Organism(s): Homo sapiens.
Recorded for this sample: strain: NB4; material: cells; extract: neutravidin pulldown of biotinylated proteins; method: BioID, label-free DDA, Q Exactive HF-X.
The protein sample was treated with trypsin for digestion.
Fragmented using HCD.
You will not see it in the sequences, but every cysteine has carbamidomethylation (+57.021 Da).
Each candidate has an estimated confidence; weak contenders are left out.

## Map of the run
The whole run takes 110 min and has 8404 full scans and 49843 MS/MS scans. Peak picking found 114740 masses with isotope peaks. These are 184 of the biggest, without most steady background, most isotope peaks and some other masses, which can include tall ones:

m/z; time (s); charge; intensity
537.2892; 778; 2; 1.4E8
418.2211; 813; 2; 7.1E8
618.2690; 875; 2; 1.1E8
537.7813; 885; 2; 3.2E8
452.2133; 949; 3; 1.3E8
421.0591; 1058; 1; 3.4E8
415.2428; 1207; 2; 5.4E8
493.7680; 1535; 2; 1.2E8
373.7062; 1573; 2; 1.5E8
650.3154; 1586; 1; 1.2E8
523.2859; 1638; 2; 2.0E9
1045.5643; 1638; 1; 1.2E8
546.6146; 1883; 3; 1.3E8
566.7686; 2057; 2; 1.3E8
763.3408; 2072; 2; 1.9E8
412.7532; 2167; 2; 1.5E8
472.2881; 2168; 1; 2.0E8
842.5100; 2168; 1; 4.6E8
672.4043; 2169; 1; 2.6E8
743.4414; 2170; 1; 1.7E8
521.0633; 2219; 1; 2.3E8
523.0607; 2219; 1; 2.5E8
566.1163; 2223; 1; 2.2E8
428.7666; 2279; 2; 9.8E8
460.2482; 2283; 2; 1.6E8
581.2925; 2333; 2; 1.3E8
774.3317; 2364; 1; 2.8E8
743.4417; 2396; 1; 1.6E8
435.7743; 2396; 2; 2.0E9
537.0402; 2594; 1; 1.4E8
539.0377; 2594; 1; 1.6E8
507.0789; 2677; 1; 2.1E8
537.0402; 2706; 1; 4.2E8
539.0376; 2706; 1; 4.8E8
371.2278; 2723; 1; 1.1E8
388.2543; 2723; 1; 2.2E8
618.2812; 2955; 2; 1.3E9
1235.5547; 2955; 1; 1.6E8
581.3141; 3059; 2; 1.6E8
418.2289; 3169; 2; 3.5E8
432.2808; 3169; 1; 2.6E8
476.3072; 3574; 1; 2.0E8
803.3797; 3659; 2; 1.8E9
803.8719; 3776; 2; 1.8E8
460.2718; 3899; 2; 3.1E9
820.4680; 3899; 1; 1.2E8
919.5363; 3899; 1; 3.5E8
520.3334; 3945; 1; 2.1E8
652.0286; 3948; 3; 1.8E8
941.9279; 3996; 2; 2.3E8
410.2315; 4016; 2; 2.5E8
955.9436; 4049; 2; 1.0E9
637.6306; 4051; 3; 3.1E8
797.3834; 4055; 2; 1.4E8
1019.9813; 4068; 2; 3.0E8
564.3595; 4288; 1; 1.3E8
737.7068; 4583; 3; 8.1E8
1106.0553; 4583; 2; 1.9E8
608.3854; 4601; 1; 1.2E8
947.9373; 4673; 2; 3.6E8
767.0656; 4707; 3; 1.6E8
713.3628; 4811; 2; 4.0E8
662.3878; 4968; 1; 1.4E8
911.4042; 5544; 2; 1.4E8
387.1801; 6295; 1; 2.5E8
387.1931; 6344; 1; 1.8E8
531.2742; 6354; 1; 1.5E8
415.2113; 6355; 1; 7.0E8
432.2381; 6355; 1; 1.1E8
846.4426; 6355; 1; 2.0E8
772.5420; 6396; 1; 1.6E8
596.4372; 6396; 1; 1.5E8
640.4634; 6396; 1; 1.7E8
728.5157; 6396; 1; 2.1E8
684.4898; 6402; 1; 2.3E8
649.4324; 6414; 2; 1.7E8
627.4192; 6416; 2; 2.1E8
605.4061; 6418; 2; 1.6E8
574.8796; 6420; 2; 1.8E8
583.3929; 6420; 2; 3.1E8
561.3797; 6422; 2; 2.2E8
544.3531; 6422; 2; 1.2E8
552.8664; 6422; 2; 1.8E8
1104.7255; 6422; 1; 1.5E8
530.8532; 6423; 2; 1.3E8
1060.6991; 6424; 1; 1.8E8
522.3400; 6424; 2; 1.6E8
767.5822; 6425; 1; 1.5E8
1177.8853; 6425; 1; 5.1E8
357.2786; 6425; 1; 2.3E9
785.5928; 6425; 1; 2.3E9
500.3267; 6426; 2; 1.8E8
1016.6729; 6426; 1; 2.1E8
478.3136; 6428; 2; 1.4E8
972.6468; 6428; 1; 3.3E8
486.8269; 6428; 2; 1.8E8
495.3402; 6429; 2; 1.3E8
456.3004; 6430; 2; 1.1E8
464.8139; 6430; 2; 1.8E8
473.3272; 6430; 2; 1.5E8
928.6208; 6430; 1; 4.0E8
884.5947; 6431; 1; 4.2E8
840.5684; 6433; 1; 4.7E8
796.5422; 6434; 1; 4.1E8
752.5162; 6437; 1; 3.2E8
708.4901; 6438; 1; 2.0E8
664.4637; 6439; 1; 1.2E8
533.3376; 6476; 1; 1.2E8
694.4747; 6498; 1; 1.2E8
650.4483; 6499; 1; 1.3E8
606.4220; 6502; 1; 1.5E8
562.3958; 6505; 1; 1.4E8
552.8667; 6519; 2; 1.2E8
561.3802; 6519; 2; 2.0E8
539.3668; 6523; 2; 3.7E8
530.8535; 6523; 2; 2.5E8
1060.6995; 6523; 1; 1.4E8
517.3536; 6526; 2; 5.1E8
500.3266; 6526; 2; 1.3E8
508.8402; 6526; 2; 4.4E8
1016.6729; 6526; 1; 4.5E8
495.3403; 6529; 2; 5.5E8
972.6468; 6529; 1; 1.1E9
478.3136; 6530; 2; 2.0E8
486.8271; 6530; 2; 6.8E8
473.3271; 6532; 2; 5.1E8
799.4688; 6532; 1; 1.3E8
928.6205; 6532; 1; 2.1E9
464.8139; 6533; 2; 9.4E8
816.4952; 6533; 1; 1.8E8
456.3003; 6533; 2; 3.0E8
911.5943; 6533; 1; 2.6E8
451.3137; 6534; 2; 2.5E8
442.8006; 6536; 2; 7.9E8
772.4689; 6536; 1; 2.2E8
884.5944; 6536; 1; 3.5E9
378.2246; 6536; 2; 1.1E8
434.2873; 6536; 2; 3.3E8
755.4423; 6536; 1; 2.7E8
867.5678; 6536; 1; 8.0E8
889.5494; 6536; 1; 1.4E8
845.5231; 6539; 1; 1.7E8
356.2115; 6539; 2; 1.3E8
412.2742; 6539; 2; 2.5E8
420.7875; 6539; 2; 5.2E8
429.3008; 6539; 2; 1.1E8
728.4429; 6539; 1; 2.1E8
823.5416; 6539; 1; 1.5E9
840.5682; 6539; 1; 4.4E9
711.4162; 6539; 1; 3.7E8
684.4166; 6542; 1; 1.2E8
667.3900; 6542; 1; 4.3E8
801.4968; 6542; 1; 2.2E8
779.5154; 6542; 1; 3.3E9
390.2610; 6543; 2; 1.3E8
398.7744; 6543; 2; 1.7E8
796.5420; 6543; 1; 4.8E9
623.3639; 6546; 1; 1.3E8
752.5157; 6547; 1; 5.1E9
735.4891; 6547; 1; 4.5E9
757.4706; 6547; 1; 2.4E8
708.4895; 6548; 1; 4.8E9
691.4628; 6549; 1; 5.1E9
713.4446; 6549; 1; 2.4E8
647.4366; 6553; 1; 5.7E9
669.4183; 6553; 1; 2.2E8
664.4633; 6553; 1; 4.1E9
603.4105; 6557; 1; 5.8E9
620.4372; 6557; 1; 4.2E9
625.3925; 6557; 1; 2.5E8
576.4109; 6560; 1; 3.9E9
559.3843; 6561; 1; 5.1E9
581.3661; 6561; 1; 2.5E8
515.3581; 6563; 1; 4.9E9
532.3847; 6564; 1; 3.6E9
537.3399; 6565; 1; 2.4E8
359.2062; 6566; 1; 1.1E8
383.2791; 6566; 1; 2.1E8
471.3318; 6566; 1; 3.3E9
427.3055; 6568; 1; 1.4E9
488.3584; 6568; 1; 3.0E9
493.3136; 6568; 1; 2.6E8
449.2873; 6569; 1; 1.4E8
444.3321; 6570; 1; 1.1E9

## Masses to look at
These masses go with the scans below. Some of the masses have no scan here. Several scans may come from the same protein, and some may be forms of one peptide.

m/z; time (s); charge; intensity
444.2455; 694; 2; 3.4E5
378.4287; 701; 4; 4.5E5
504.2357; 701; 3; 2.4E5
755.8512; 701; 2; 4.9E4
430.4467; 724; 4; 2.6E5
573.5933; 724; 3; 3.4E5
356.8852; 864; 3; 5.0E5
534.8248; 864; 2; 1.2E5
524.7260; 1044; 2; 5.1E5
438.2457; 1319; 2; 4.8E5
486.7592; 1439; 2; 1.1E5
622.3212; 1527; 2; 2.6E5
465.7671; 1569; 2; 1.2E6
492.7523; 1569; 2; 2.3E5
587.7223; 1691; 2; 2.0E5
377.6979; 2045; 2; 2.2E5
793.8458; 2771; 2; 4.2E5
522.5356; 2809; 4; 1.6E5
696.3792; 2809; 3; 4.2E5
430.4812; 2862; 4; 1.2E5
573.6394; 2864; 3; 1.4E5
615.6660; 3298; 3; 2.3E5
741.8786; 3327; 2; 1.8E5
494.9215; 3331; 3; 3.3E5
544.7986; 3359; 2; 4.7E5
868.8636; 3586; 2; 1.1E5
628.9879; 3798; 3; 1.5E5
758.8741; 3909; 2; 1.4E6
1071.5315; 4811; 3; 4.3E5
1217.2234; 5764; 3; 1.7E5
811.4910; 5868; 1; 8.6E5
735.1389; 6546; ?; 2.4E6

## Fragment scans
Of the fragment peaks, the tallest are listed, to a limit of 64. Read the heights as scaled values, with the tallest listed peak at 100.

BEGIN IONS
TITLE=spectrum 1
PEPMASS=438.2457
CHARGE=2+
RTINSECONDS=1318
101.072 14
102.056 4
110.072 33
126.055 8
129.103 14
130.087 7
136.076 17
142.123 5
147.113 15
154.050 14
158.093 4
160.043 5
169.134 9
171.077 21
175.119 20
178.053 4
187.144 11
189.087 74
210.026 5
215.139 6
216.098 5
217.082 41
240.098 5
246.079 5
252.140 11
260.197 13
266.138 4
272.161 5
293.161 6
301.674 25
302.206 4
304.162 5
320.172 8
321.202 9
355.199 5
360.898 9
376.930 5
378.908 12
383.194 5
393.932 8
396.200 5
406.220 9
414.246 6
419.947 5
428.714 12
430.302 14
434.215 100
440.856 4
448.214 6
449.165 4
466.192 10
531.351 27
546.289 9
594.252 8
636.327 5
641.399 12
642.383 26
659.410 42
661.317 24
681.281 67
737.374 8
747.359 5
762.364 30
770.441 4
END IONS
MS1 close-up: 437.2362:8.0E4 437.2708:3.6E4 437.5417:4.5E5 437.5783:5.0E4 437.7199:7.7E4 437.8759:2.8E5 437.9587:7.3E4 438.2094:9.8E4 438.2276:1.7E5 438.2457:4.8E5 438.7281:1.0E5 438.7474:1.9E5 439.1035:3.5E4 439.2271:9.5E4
Candidates, best first:
#1 SEQTGLLK | 99%
From: Zinc finger E-box-binding homeobox 2 (ZEB2, O60315)
Fragment annotation: imm Q 101.07 | imm E 102.06 | y1-H2O 129.10 | y1-NH3 130.09 | y1 147.11 | a2 189.09 | b2 217.08 | y2 260.20 | int(TGL) 272.16 | y6-H2O++ 321.20 | y4 430.30 | y5 531.35 | y6-H2O 641.40 | y6-NH3 642.38 | y6 659.41 | y7-H2O 770.44

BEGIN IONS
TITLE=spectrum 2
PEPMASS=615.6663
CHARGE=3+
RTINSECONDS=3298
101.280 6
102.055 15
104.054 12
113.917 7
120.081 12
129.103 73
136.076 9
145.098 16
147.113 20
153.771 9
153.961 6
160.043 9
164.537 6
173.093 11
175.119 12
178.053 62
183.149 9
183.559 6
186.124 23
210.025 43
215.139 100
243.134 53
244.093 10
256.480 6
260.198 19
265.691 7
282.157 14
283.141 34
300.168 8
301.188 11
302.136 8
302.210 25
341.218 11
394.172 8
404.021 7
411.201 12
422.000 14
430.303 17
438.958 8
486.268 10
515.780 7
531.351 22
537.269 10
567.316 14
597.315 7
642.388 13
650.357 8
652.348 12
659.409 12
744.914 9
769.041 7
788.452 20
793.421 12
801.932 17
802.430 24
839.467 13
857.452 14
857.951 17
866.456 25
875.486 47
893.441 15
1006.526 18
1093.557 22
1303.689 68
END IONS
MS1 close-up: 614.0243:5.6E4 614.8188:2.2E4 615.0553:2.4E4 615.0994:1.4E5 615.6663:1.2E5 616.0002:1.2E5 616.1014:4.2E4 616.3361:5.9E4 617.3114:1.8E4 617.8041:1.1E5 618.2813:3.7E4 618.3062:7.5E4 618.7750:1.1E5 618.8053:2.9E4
Relative to scan 1, this peptide measures about 969.50 Da heavier. The peaks in common include that scan's y1, y2, y4, y5 and y6.
Candidates, best first:
#1 LENGKPLSMSEQTGLLK | 99%
From: Zinc finger E-box-binding homeobox 2 (ZEB2, O60315)
Fragment annotation: imm E 102.06 | imm M 104.05 | y1-H2O 129.10 | y1 147.11 | int(GK) 186.12 | a2 215.14 | b2 243.13 | int(EN) 244.09 | y2 260.20 | int(NGK) 300.17 | y4 430.30 | y5 531.35 | y6-NH3 642.39 | y12++ 652.35 | y6 659.41 | y14++ 744.91 | y7 788.45 | y15-NH3++ 793.42 | y15++ 801.93 | y15++ iso1 802.43 | b8 839.47 | y16-H2O++ 857.45 | y16-H2O++ iso1 857.95 | y16++ 866.46 | y8 875.49 | y9 1006.53 | y10 1093.56 | y12 1303.69

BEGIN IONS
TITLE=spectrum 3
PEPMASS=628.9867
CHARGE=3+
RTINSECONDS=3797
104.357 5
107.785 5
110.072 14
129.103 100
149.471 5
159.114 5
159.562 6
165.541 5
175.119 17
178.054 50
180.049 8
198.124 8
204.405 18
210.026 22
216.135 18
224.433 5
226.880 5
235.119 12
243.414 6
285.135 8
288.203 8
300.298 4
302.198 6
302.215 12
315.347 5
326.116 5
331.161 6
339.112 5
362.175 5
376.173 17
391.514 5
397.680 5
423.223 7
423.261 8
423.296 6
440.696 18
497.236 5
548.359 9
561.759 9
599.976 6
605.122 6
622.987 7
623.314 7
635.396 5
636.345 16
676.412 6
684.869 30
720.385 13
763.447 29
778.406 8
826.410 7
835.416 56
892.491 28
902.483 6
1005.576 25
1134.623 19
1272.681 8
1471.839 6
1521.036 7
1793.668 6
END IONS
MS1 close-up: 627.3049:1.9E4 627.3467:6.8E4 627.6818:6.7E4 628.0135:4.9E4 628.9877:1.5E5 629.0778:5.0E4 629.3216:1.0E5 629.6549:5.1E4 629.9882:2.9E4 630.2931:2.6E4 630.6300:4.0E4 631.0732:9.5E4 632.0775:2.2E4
Candidates, best first:
#1 SKDDAPHELESQFILR | 99%
From: Transcription initiation factor TFIID subunit 7 (TAF7, Q15545)
Fragment annotation: imm H 110.07 | y1 175.12 | b2-H2O 198.12 | b2 216.14 | int(PH) 235.12 | y2 288.20 | b3 331.16 | b7++ 376.17 | b8++ 440.70 | b9++ 497.24 | y4 548.36 | b10++ 561.76 | y15+++ 599.98 | precursor-H2O+++ 622.99 | precursor-NH3+++ 623.31 | y10++ 636.35 | y5 676.41 | y11++ 684.87 | y12++ 720.39 | y6 763.45 | y14-H2O++ 826.41 | y14++ 835.42 | y7 892.49 | y8 1005.58 | y9 1134.62

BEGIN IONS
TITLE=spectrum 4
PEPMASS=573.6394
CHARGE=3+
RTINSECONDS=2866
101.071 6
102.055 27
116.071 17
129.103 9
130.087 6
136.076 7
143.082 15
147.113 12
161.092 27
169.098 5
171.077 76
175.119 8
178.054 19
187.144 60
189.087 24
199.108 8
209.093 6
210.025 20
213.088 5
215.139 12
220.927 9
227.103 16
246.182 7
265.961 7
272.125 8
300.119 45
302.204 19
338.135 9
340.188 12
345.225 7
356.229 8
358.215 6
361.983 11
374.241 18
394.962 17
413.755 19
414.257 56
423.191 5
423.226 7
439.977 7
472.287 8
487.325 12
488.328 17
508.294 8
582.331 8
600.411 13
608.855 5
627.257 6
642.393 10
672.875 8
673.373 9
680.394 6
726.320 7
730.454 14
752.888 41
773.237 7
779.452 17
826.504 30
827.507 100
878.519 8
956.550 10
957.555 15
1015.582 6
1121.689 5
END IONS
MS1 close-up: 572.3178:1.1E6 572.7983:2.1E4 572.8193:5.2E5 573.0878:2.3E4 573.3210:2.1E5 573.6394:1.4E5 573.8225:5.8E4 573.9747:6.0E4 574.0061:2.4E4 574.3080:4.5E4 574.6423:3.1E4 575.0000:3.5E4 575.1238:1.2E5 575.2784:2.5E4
Candidates, best first:
#1 TLCETVHVHGLPVTR | 99%
From: Paired amphipathic helix protein Sin3b (SIN3B, O75182)
Fragment annotation: imm E 102.06 | y1 175.12 | a2 187.14 | b2 215.14 | y4 472.29 | y9++ 508.29 | y6 642.39 | y12++ 672.88 | y12++ iso1 673.37 | y13++ 752.89 | y7 779.45 | y8 878.52 | y9 1015.58
Apparently also in the isolation window: STEPELIQVK [z=2] - y1 147.11 | b2 189.09 | y2 246.18 | y3 374.24 | y4 487.33 | y5 600.41 | y7 826.50

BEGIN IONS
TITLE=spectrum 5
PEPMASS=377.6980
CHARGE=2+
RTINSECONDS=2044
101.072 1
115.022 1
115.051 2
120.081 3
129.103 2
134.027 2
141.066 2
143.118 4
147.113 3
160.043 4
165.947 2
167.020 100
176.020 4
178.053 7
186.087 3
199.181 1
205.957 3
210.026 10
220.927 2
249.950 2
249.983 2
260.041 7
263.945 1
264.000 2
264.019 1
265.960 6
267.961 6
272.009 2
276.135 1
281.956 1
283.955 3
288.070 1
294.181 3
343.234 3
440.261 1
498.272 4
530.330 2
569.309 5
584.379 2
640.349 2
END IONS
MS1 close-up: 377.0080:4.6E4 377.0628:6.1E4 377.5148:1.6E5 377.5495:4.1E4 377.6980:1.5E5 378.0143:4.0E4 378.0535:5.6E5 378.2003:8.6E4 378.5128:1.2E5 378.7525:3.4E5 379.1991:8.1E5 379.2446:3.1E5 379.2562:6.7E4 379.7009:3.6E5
Candidates, best first:
#1 GGAAGFFK | 90%
From: Intermembrane lipid transfer protein VPS13A (VPS13A, Q96RL7)
Fragment annotation: b2 115.05 | imm F 120.08 | y1-H2O 129.10 | y1 147.11 | b3 186.09 | y2 294.18 | y4 498.27 | y5 569.31 | y6 640.35

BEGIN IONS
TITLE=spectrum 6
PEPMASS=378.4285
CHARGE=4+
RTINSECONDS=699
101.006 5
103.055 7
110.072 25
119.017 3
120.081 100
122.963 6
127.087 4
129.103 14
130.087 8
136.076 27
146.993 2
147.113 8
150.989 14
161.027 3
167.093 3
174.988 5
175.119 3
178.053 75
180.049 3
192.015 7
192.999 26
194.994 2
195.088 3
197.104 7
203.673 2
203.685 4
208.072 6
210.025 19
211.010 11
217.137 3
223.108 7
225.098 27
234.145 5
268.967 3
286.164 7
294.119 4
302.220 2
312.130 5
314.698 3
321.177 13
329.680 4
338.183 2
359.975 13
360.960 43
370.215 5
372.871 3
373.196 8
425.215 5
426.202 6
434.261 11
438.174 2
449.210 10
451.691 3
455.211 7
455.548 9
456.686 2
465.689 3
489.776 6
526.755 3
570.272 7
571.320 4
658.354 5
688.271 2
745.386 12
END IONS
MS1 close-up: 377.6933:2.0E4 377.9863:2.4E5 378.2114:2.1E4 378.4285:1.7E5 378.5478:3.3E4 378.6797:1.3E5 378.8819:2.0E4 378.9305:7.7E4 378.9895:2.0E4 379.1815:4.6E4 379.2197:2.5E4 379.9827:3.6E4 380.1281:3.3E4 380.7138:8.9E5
Candidates, best first:
#1 FSHSGSYSSHISSK | 99%
From: Zinc finger E-box-binding homeobox 2 (ZEB2, O60315) (or a close relative)
Fragment annotation: imm H 110.07 | imm F 120.08 | y1-H2O 129.10 | y1-NH3 130.09 | imm Y 136.08 | y1 147.11 | y2 234.15 | y5++ 286.16 | int(SHS-H2O) 294.12 | int(SHS) 312.13 | y3 321.18 | y6++ 329.68 | int(SHI) 338.18 | y7++ 373.20 | int(SSHI) 425.22 | y12+++ 426.20 | y4 434.26 | y13+++ 455.21 | y13+++ iso1 455.55 | y10++ 526.76 | y11++ 570.27 | y5 571.32 | y6 658.35 | y7 745.39

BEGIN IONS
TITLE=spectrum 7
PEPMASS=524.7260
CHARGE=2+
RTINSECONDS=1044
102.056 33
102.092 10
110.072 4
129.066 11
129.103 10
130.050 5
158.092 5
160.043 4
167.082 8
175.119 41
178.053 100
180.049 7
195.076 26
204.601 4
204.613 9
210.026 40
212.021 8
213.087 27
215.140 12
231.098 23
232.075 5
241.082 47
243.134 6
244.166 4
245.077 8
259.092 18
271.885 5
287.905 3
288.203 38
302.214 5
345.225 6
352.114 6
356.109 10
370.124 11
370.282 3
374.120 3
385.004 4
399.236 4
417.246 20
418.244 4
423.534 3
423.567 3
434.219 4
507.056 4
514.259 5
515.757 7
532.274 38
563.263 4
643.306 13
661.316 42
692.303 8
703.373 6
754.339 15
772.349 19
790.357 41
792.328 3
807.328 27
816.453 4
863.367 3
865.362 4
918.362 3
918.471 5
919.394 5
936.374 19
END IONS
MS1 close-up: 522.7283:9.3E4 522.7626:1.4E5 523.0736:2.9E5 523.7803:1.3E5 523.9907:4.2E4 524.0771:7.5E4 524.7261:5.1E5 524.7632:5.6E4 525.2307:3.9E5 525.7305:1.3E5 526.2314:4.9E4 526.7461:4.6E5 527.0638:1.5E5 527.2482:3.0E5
Candidates, best first:
#1 EEEEDEIR | 99%
From: Zinc finger E-box-binding homeobox 2 (ZEB2, O60315) (or a close relative)
Fragment annotation: a1 102.06 | y1-NH3 158.09 | y1 175.12 | int(EI-CO) 215.14 | a2 231.10 | b2-H2O 241.08 | int(EI) 243.13 | int(ED) 245.08 | b2 259.09 | y2 288.20 | int(EED-H2O) 356.11 | b3-H2O 370.12 | int(EED) 374.12 | y3-H2O 399.24 | y3 417.25 | y4-H2O 514.26 | y4 532.27 | y5-H2O 643.31 | y5 661.32 | y6-H2O 772.35 | y6 790.36 | y7 919.39

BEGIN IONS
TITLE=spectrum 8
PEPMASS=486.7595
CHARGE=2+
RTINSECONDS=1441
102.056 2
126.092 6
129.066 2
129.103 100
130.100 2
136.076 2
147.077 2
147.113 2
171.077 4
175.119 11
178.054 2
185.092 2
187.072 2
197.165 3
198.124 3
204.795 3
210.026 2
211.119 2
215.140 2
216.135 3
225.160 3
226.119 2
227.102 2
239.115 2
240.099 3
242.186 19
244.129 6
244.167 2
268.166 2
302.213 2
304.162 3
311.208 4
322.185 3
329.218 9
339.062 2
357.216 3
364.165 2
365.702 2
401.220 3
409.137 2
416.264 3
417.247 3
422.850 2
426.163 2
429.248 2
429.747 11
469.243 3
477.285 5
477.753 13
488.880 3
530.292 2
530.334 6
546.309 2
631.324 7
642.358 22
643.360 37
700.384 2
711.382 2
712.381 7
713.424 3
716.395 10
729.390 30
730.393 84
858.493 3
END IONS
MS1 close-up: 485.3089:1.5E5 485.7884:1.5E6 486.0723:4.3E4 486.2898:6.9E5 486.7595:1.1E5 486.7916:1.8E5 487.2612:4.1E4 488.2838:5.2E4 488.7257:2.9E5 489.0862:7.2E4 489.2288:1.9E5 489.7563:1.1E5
Candidates, best first:
#1 QQGELLER | 99%
From: Zinc finger E-box-binding homeobox 1 (ZEB1, P37275)
Fragment annotation: imm E 102.06 | y1 175.12 | b2-H2O 239.12 | b2-NH3 240.10 | y2 304.16 | y3 417.25 | b4-NH3 426.16 | precursor-H2O++ 477.75 | y4 530.33 | y6 716.40

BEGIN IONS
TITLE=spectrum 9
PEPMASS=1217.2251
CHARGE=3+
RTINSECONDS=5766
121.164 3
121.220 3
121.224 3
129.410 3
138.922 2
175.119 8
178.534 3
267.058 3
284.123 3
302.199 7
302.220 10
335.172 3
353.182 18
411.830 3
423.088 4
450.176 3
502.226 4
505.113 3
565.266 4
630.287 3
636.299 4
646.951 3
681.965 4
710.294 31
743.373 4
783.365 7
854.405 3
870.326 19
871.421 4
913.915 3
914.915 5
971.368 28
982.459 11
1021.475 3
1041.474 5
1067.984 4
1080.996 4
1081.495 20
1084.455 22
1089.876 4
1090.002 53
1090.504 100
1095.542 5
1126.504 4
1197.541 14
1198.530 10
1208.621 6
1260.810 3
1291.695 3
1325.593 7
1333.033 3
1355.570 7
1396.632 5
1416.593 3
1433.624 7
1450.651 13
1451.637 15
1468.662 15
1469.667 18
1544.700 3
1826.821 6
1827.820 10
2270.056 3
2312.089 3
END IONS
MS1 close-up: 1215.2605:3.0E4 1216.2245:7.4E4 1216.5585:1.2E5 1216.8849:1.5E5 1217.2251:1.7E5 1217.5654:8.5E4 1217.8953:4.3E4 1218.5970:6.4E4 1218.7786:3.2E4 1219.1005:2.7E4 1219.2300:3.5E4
Candidates, best first:
#1 LGTPEANGQEENDLPPGTPDAFAQLLTCPYCDR isolated at M+3 | 90%
From: Zinc finger E-box-binding homeobox 2 (ZEB2, O60315)
Fragment annotation: y1 175.12 | int(PDA) 284.12 | int(PPGT) 353.18 | y3 450.18 | int(PPGTPD) 565.27 | int(PDAFAQ) 630.29 | y5 710.29 | y6 870.33 | y15++ 913.92 | y7 971.37 | y18++ 1041.47 | y19-H2O++ 1081.00 | y19-NH3++ 1081.50 | y8 1084.46 | y19++ 1090.00 | y19++ iso1 1090.50 | b11 1126.50 | y9 1197.54 | y10 1325.59 | b13 1355.57 | y11 1396.63 | b14-H2O 1450.65 | b14-NH3 1451.64 | b14 1468.66 | b14 iso1 1469.67 | y15 1826.82 | y15 iso1 1827.82

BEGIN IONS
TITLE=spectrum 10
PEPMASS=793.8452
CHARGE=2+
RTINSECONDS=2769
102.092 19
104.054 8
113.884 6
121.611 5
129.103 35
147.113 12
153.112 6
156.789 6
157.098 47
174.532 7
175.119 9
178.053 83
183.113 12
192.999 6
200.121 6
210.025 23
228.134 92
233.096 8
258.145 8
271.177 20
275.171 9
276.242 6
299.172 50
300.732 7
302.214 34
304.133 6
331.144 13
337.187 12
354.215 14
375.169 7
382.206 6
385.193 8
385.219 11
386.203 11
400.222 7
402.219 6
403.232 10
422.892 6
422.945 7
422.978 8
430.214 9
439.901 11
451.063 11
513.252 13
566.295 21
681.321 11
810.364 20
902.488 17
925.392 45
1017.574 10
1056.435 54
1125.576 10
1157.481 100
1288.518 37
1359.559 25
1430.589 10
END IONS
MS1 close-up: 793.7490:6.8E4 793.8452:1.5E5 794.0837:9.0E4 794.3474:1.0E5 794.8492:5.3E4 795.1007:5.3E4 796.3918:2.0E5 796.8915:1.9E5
Candidates, best first:
#1 GVAAMTMDEDYQQK | 99%
From: Intermembrane lipid transfer protein VPS13A (VPS13A, Q96RL7)
Fragment annotation: imm M 104.05 | a2 129.10 | y1 147.11 | b2 157.10 | b3 228.13 | int(MT) 233.10 | y2-NH3 258.15 | a4 271.18 | y2 275.17 | b4 299.17 | int(AMT) 304.13 | int(AAMT) 375.17 | y3-H2O 385.22 | y3-NH3 386.20 | a5 402.22 | y3 403.23 | b5 430.21 | b6-H2O 513.25 | y4 566.30 | y5 681.32 | y6 810.36 | y7 925.39 | y8 1056.44 | y9 1157.48 | y10 1288.52 | y11 1359.56 | y12 1430.59

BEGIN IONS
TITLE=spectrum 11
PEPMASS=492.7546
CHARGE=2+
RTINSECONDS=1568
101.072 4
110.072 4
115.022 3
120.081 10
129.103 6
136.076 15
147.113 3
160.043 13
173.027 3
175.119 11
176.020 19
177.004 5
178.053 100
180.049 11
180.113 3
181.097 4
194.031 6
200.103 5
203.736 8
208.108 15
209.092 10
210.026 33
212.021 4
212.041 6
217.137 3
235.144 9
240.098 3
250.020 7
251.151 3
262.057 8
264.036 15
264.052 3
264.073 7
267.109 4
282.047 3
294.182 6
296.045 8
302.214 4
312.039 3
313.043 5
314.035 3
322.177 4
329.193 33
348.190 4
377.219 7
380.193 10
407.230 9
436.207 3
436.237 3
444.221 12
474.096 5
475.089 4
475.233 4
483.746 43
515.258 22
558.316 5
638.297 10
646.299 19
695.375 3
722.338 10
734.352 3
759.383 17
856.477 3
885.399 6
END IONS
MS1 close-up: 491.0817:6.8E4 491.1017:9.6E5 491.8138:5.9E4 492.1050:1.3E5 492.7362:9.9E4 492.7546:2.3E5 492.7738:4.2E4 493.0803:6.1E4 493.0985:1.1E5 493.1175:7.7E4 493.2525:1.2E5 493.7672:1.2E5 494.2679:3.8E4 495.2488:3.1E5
Candidates, best first:
#1 QPIMADGPR | 90%
From: Zinc finger E-box-binding homeobox 2 (ZEB2, O60315)
Fragment annotation: a1 101.07 | y1 175.12 | b2-H2O 208.11 | b2-NH3 209.09 | b3-NH3 322.18 | y3 329.19 | y7++ 380.19 | y4 444.22 | precursor-H2O++ 483.75 | y5 515.26 | b6-H2O 638.30 | y6 646.30 | y7 759.38

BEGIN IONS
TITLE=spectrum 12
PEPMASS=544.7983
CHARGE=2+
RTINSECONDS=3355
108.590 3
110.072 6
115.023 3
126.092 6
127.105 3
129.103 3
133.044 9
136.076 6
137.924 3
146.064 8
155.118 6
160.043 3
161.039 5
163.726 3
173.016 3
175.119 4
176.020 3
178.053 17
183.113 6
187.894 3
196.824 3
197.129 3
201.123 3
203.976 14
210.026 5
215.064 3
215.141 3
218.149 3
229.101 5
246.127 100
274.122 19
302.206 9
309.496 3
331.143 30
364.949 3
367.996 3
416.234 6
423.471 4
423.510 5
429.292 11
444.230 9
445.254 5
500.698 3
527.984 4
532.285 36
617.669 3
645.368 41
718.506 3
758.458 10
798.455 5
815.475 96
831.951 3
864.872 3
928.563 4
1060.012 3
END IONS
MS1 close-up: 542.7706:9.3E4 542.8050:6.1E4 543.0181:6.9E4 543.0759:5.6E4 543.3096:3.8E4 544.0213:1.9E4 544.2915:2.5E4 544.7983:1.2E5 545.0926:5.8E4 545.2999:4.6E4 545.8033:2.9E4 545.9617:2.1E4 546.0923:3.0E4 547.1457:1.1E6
Candidates, best first:
#1 CIGLISVNGR | 99%
From: Zinc finger E-box-binding homeobox 2 (ZEB2, O60315)
Fragment annotation: a1 133.04 | y1 175.12 | int(IS-H2O) 183.11 | int(IS) 201.12 | a2 246.13 | b2 274.12 | b3 331.14 | a4 416.23 | b4 444.23 | y4 445.25 | y5 532.29 | y6 645.37 | y7 758.46 | y8-NH3 798.46 | y8 815.48 | y9 928.56

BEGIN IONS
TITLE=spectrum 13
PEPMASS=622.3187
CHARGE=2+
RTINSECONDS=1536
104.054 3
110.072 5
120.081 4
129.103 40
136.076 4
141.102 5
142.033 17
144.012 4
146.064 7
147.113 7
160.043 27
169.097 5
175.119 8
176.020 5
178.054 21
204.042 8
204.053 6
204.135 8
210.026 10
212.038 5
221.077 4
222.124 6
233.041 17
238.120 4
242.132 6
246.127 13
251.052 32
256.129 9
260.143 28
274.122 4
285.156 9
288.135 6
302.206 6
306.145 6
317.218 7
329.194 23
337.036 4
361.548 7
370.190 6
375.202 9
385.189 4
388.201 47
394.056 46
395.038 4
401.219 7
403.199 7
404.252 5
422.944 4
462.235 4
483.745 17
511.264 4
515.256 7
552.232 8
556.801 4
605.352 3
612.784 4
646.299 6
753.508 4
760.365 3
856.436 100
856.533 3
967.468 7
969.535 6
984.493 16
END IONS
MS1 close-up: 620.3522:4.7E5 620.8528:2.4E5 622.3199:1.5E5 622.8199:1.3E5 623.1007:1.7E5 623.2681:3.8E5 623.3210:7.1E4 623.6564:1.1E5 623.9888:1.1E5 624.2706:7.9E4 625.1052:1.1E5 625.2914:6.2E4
Compared with scan 11, this peptide measures about 259.13 Da heavier. Shared peaks include scan 11's y1, y3, y5 and y6.
Candidates, best first:
#1 MKQPIMADGPR | 99%
From: Zinc finger E-box-binding homeobox 2 (ZEB2, O60315)
Fragment annotation: imm M 104.05 | y1 175.12 | b2-H2O 242.13 | b2 260.14 | y3 329.19 | b3-H2O 370.19 | b3 388.20 | y9-H2O++ 483.75 | y5 515.26 | y10++ 556.80 | y6 646.30 | y8 856.44 | y9-NH3 967.47 | y9 984.49

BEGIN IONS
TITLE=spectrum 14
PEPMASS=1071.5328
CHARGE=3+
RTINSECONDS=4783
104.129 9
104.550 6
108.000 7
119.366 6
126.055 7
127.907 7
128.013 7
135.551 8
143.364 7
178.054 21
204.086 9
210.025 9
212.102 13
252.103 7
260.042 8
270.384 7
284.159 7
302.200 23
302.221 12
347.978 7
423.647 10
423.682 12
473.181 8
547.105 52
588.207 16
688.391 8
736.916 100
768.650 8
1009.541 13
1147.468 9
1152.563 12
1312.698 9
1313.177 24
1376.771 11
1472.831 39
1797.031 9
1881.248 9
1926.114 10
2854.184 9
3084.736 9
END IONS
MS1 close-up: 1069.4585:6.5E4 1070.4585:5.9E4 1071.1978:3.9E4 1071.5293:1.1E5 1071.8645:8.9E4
Candidates, best first:
#1 DPCSQPEEQGVTSPNIPPVGLPVVSHNGATK isolated at M+1 | 60%
#2 none of these | 40%
From: Zinc finger E-box-binding homeobox 2 (ZEB2, O60315), if the peptide is right
Fragment annotation: int(PCSQ) 473.18 | b5 588.21 | y14++ 688.39 | y15++ 736.92 | y10 1009.54 | y26++ 1312.70 | y15 1472.83 | y18 1797.03

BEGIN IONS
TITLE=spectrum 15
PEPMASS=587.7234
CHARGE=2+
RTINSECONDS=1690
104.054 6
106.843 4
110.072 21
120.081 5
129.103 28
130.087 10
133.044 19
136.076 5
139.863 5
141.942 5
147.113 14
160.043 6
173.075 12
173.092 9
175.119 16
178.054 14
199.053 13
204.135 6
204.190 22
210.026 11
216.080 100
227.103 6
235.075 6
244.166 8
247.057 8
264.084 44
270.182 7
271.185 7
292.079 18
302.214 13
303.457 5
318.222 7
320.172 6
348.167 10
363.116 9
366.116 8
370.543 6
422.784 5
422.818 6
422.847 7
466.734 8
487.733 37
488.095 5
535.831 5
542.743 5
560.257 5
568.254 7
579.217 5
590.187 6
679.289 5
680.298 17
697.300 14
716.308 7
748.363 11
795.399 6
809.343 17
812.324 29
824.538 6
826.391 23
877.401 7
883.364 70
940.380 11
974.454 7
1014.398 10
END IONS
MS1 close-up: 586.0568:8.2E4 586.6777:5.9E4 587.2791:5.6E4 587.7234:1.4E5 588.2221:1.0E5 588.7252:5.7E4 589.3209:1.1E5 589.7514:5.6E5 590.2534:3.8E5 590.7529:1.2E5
Candidates, best first:
#1 CMADENCFK | 99%
From: Paired amphipathic helix protein Sin3b (SIN3B, O75182)
Fragment annotation: imm M 104.05 | imm F 120.08 | y1-H2O 129.10 | y1-NH3 130.09 | a1 133.04 | y1 147.11 | a2 264.08 | b2 292.08 | b3 363.12 | y4 568.25 | y5-H2O 679.29 | y5 697.30 | y6 812.32 | y7 883.36 | y8 1014.40

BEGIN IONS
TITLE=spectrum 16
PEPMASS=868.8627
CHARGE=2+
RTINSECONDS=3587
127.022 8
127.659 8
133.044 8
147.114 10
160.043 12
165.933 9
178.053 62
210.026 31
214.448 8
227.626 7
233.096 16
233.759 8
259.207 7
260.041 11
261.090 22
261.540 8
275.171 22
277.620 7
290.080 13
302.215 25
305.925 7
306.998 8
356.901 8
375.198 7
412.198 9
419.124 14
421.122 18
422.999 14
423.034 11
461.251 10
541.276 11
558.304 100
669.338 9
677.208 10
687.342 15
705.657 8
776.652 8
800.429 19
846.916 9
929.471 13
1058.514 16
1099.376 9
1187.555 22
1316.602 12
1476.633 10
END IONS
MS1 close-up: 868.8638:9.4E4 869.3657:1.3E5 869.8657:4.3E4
Candidates, best first:
#1 MECEEEELEPWQK | 99%
From: Zinc finger protein 280C (ZNF280C, Q8ND82) (or a close relative)
Fragment annotation: imm C(cam) 133.04 | y1 147.11 | a2 233.10 | b2 261.09 | y2 275.17 | int(EC) 290.08 | int(PWQ) 412.20 | int(ECE) 419.12 | b3 421.12 | y3 461.25 | y4-NH3 541.28 | y4 558.30 | y5-H2O 669.34 | y5 687.34 | y6 800.43 | y7 929.47 | y8 1058.51 | y9 1187.56 | y10 1316.60 | y11 1476.63

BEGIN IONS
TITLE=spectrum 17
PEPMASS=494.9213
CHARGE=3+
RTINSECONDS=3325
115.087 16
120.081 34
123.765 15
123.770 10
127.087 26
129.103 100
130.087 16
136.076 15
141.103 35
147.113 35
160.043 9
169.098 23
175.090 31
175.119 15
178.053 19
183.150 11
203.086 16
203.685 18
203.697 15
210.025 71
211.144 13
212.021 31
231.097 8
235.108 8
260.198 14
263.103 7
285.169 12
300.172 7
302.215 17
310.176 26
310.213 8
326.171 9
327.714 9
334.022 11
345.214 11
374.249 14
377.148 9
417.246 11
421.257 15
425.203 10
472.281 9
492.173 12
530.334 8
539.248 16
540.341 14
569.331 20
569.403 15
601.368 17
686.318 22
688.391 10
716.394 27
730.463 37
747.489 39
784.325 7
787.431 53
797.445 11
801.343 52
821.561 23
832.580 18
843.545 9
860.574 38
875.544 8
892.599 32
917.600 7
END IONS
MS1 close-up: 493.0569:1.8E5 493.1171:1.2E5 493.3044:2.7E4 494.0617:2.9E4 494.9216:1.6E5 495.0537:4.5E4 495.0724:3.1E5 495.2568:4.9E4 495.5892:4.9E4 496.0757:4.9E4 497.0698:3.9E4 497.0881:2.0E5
Candidates, best first:
#1 IKTEPLDFNDYK | 99%
From: Zinc finger E-box-binding homeobox 2 (ZEB2, O60315)
Fragment annotation: imm F 120.08 | y1-H2O 129.10 | y1-NH3 130.09 | imm Y 136.08 | y1 147.11 | b5++ 285.17 | y2 310.18 | int(PLD) 326.17 | int(DFN) 377.15 | y3 425.20 | b4 472.28 | int(DFND) 492.17 | y4 539.25 | b5 569.33 | y5 686.32 | y6-NH3 784.33 | b7 797.45 | y6 801.34

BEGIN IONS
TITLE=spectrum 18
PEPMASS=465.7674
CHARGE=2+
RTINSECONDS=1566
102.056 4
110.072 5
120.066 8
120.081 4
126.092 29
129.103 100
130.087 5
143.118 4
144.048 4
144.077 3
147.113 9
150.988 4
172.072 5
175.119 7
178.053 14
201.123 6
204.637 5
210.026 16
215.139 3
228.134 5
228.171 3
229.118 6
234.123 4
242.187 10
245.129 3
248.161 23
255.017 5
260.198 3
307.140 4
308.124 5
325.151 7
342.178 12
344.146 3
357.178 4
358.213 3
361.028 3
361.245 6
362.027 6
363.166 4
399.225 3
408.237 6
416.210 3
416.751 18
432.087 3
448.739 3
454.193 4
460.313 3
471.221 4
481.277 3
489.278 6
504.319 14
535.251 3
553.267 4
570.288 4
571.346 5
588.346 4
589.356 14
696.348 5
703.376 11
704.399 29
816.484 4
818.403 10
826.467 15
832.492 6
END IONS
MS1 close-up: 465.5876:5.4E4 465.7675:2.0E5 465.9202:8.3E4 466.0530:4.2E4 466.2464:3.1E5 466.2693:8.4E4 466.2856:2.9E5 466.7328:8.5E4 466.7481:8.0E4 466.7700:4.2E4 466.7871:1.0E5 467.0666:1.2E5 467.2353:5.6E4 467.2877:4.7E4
Candidates, best first:
#1 NEINVTLK | 90%
From: Cilia- and flagella-associated protein 47 (CFAP47, Q6ZTR5)
Fragment annotation: imm E 102.06 | y1-H2O 129.10 | y1-NH3 130.09 | y1 147.11 | y2-H2O 242.19 | y2 260.20 | b3 357.18 | y3 361.25 | b4-NH3 454.19 | y4 460.31 | b4 471.22 | b5-NH3 553.27 | b5 570.29 | y7 816.48
Apparently also in the isolation window: IDDVVNTR [z=2] - y1 175.12 | b2 229.12 | b3 344.15 | y4 489.28 | y5 588.35 | y6 703.38 | y7 818.40

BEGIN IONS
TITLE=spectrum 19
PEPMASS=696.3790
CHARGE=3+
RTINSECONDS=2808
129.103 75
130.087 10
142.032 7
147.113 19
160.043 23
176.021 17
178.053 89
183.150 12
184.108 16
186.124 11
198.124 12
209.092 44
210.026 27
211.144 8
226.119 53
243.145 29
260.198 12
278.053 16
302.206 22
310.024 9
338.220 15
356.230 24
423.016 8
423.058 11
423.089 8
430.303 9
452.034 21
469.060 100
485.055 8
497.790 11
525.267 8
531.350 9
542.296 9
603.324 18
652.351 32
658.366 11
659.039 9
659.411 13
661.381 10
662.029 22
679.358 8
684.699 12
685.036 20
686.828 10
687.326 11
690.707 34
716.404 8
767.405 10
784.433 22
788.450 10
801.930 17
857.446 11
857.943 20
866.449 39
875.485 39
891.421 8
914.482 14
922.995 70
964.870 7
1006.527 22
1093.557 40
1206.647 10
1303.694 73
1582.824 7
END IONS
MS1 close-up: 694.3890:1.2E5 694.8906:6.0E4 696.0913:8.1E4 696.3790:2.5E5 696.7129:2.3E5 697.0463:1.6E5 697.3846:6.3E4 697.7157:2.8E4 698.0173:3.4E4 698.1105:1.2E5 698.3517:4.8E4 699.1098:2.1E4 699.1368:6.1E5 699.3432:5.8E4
Against scan 2, this peptide measures about 242.14 Da heavier. Shared peaks include scan 2's y7, y8, y9, y10, y12, y12++, y15++ and y16++.
Candidates, best first:
#1 NKLENGKPLSMSEQTGLLK | 98%
From: Zinc finger E-box-binding homeobox 2 (ZEB2, O60315)
Fragment annotation: y1-H2O 129.10 | y1-NH3 130.09 | y1 147.11 | int(PL-CO) 183.15 | int(GK) 186.12 | int(PL) 211.14 | b2-NH3 226.12 | b2 243.15 | y2 260.20 | b3-H2O 338.22 | b3 356.23 | y4 430.30 | b9++ 497.79 | y5 531.35 | y12++ 652.35 | y18+++ 658.37 | y6 659.41 | precursor-NH3+++ 690.71 | y13++ 716.40 | b7-NH3 767.41 | b7 784.43 | y7 788.45 | y15++ 801.93 | y16-H2O++ 857.45 | y16-NH3++ 857.94 | y16++ 866.45 | y8 875.49 | y17++ 923.00 | y9 1006.53 | y10 1093.56 | y11 1206.65 | y12 1303.69

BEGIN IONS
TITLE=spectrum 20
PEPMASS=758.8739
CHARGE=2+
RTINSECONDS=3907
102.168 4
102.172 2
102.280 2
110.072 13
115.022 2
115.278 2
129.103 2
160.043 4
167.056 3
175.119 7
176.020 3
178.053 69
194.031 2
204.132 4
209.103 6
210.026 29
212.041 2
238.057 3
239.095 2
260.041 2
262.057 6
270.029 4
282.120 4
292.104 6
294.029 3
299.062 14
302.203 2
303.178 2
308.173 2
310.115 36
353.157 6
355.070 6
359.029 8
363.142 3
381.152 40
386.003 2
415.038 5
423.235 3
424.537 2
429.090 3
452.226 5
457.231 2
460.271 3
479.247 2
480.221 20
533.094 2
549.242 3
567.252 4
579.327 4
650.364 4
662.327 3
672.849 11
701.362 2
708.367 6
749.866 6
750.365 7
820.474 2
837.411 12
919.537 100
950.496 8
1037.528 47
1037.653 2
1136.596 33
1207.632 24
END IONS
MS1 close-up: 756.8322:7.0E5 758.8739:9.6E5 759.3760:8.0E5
Candidates, best first:
#1 DGHAVSIEEYLQR | 99%
From: Zinc finger E-box-binding homeobox 2 (ZEB2, O60315)
Fragment annotation: imm H 110.07 | y1 175.12 | int(HA) 209.10 | a3 282.12 | b3-H2O 292.10 | y2 303.18 | int(HAV) 308.17 | b3 310.12 | a4 353.16 | b4-H2O 363.14 | b4 381.15 | a5 452.23 | b5 480.22 | b6-H2O 549.24 | b6 567.25 | y4 579.33 | b7-H2O 662.33 | y11++ 672.85 | y12++ 701.36 | y5 708.37 | precursor-H2O++ 749.87 | precursor-NH3++ 750.37 | y6 837.41 | y7 950.50 | y8 1037.53 | y9 1136.60 | y10 1207.63

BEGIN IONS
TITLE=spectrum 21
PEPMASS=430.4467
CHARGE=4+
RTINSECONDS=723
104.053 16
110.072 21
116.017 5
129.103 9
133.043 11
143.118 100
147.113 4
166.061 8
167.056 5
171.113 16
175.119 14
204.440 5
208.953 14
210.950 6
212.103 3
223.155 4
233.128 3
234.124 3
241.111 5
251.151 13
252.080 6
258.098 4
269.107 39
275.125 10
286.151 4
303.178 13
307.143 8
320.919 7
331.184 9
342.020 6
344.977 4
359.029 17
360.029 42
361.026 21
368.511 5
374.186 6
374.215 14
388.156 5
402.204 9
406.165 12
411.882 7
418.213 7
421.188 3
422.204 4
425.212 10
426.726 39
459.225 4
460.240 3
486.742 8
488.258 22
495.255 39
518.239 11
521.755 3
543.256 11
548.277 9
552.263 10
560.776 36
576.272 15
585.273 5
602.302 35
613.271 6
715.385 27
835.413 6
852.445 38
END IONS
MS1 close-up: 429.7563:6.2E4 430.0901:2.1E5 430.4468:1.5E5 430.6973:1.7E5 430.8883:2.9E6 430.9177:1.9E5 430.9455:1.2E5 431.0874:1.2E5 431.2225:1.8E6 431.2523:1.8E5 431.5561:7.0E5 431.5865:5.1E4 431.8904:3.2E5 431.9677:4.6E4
Candidates, best first:
#1 IHSGEKPYECPNCK | 90%
From: Zinc finger E-box-binding homeobox 2 (ZEB2, O60315) (or a close relative)
Fragment annotation: imm H 110.07 | y1-H2O 129.10 | imm C(cam) 133.04 | y1 147.11 | a2 223.16 | b2 251.15 | y2 307.14 | y3 421.19 | y4 518.24
Apparently also in the isolation window: GLMHHLNNAQR [z=3] - b2 171.11 | y1 175.12 | y2 303.18 | y3 374.22 | y4 488.26 | b5 576.27 | y5 602.30 | y6 715.39 | y7 852.45

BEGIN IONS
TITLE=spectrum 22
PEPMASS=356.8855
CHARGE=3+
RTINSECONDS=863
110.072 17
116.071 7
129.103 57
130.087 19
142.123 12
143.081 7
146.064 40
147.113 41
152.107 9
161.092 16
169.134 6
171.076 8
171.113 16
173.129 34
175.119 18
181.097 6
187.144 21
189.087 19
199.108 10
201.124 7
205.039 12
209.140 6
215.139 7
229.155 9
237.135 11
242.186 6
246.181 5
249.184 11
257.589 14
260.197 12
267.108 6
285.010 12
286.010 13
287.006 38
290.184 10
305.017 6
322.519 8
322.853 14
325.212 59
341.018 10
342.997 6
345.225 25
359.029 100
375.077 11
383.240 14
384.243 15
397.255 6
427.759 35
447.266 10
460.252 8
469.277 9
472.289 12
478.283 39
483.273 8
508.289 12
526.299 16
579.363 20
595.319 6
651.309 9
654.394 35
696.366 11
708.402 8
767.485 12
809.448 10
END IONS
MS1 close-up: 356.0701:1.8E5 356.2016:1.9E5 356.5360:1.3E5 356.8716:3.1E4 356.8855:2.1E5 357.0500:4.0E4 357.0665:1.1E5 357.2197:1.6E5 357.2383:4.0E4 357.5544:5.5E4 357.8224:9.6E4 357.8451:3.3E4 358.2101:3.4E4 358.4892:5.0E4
Candidates, best first:
#1 LTSLKEHIK | 99%
From: Zinc finger E-box-binding homeobox 2 (ZEB2, O60315)
Fragment annotation: imm H 110.07 | y1-H2O 129.10 | y1-NH3 130.09 | y1 147.11 | a2 187.14 | b2 215.14 | y2-H2O 242.19 | y2 260.20 | y6++ 384.24 | y3 397.26 | y7++ 427.76 | y8-H2O++ 469.28 | y8++ 478.28 | y4-H2O 508.29 | y4 526.30 | y5 654.39 | y6 767.49 | b7 809.45

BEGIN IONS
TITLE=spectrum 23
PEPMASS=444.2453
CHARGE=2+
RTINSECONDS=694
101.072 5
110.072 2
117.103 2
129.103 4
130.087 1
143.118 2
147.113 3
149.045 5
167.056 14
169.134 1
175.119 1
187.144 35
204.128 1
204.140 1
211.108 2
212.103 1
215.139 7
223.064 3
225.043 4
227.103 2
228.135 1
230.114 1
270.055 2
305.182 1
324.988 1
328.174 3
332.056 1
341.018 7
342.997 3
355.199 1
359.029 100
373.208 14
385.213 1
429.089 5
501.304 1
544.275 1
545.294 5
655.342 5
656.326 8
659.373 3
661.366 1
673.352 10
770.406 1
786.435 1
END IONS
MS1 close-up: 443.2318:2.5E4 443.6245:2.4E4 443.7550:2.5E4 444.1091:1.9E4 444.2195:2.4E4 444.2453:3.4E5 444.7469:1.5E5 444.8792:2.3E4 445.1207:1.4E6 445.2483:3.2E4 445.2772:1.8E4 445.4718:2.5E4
Candidates, best first:
#1 TLQTAPEK | 99%
From: Nucleolar complex protein 3 homolog (NOC3L, Q8WTT2)
Fragment annotation: imm Q 101.07 | y1-H2O 129.10 | y1-NH3 130.09 | y1 147.11 | a2 187.14 | b2 215.14 | y6-H2O++ 328.17 | y3-H2O 355.20 | y3 373.21 | y5 545.29 | y6-H2O 655.34 | y6-NH3 656.33 | y6 673.35 | y7 786.44

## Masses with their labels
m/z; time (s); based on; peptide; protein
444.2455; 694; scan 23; TLQTAPEK; NOC3L
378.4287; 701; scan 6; FSHSGSYSSHISSK; ZEB2 (or a close relative)
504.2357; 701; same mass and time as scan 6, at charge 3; FSHSGSYSSHISSK; ZEB2 (or a close relative)
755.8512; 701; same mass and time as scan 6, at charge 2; FSHSGSYSSHISSK; ZEB2 (or a close relative)
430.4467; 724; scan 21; IHSGEKPYECPNCK; ZEB2 (or a close relative)
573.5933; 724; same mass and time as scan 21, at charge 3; IHSGEKPYECPNCK; ZEB2 (or a close relative)
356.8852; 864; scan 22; LTSLKEHIK; ZEB2
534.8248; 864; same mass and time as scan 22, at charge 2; LTSLKEHIK; ZEB2
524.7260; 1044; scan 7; EEEEDEIR; ZEB2 (or a close relative)
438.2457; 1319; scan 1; SEQTGLLK; ZEB2
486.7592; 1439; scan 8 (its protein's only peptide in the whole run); QQGELLER; ZEB1 (rests on one peptide)
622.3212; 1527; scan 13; MKQPIMADGPR; ZEB2
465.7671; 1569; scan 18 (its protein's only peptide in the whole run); NEINVTLK; CFAP47 (rests on one peptide)
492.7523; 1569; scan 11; QPIMADGPR; ZEB2
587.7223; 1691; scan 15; CMADENCFK; SIN3B
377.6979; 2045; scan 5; GGAAGFFK; VPS13A
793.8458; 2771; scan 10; GVAAMTMDEDYQQK; VPS13A
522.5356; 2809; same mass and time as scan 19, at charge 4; NKLENGKPLSMSEQTGLLK; ZEB2
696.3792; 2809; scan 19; NKLENGKPLSMSEQTGLLK; ZEB2
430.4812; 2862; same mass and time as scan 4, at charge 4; TLCETVHVHGLPVTR; SIN3B
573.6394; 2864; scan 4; TLCETVHVHGLPVTR; SIN3B
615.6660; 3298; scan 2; LENGKPLSMSEQTGLLK; ZEB2
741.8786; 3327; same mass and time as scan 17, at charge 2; IKTEPLDFNDYK; ZEB2
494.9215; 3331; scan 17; IKTEPLDFNDYK; ZEB2
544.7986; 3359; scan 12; CIGLISVNGR; ZEB2
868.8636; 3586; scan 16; MECEEEELEPWQK; ZNF280C (or a close relative)
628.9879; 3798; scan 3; SKDDAPHELESQFILR; TAF7
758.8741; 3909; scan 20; DGHAVSIEEYLQR; ZEB2
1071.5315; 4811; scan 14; DPCSQPEEQGVTSPNIPPVGLPVVSHNGATK isolated at M+1 (uncertain); ZEB2, if the peptide is right
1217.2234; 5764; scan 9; LGTPEANGQEENDLPPGTPDAFAQLLTCPYCDR isolated at M+3; ZEB2
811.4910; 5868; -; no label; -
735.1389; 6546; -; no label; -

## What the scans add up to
- Scans 1, 2, 6, 7, 9, 11, 12, 13, 17, 19, 20, 21 and 22: 13 peptides of Zinc finger E-box-binding homeobox 2 (ZEB2, O60315). These scans cover residues 1-11, 82-89, 157-169, 186-218, 223-231, 303-316, 319-332, 334-343 and 371-401 of its 1214 residues. 3 of the peptides could also come from a close relative. Scan 14 may belong here too.
- Scans 4 and 15: 2 peptides of Paired amphipathic helix protein Sin3b (SIN3B, O75182). These scans cover residues 946-954 and 1136-1150 of its 1162 residues.
- Scans 5 and 10: 2 peptides of Intermembrane lipid transfer protein VPS13A (VPS13A, Q96RL7). These scans cover residues 2931-2944 and 2989-2996 of its 3174 residues.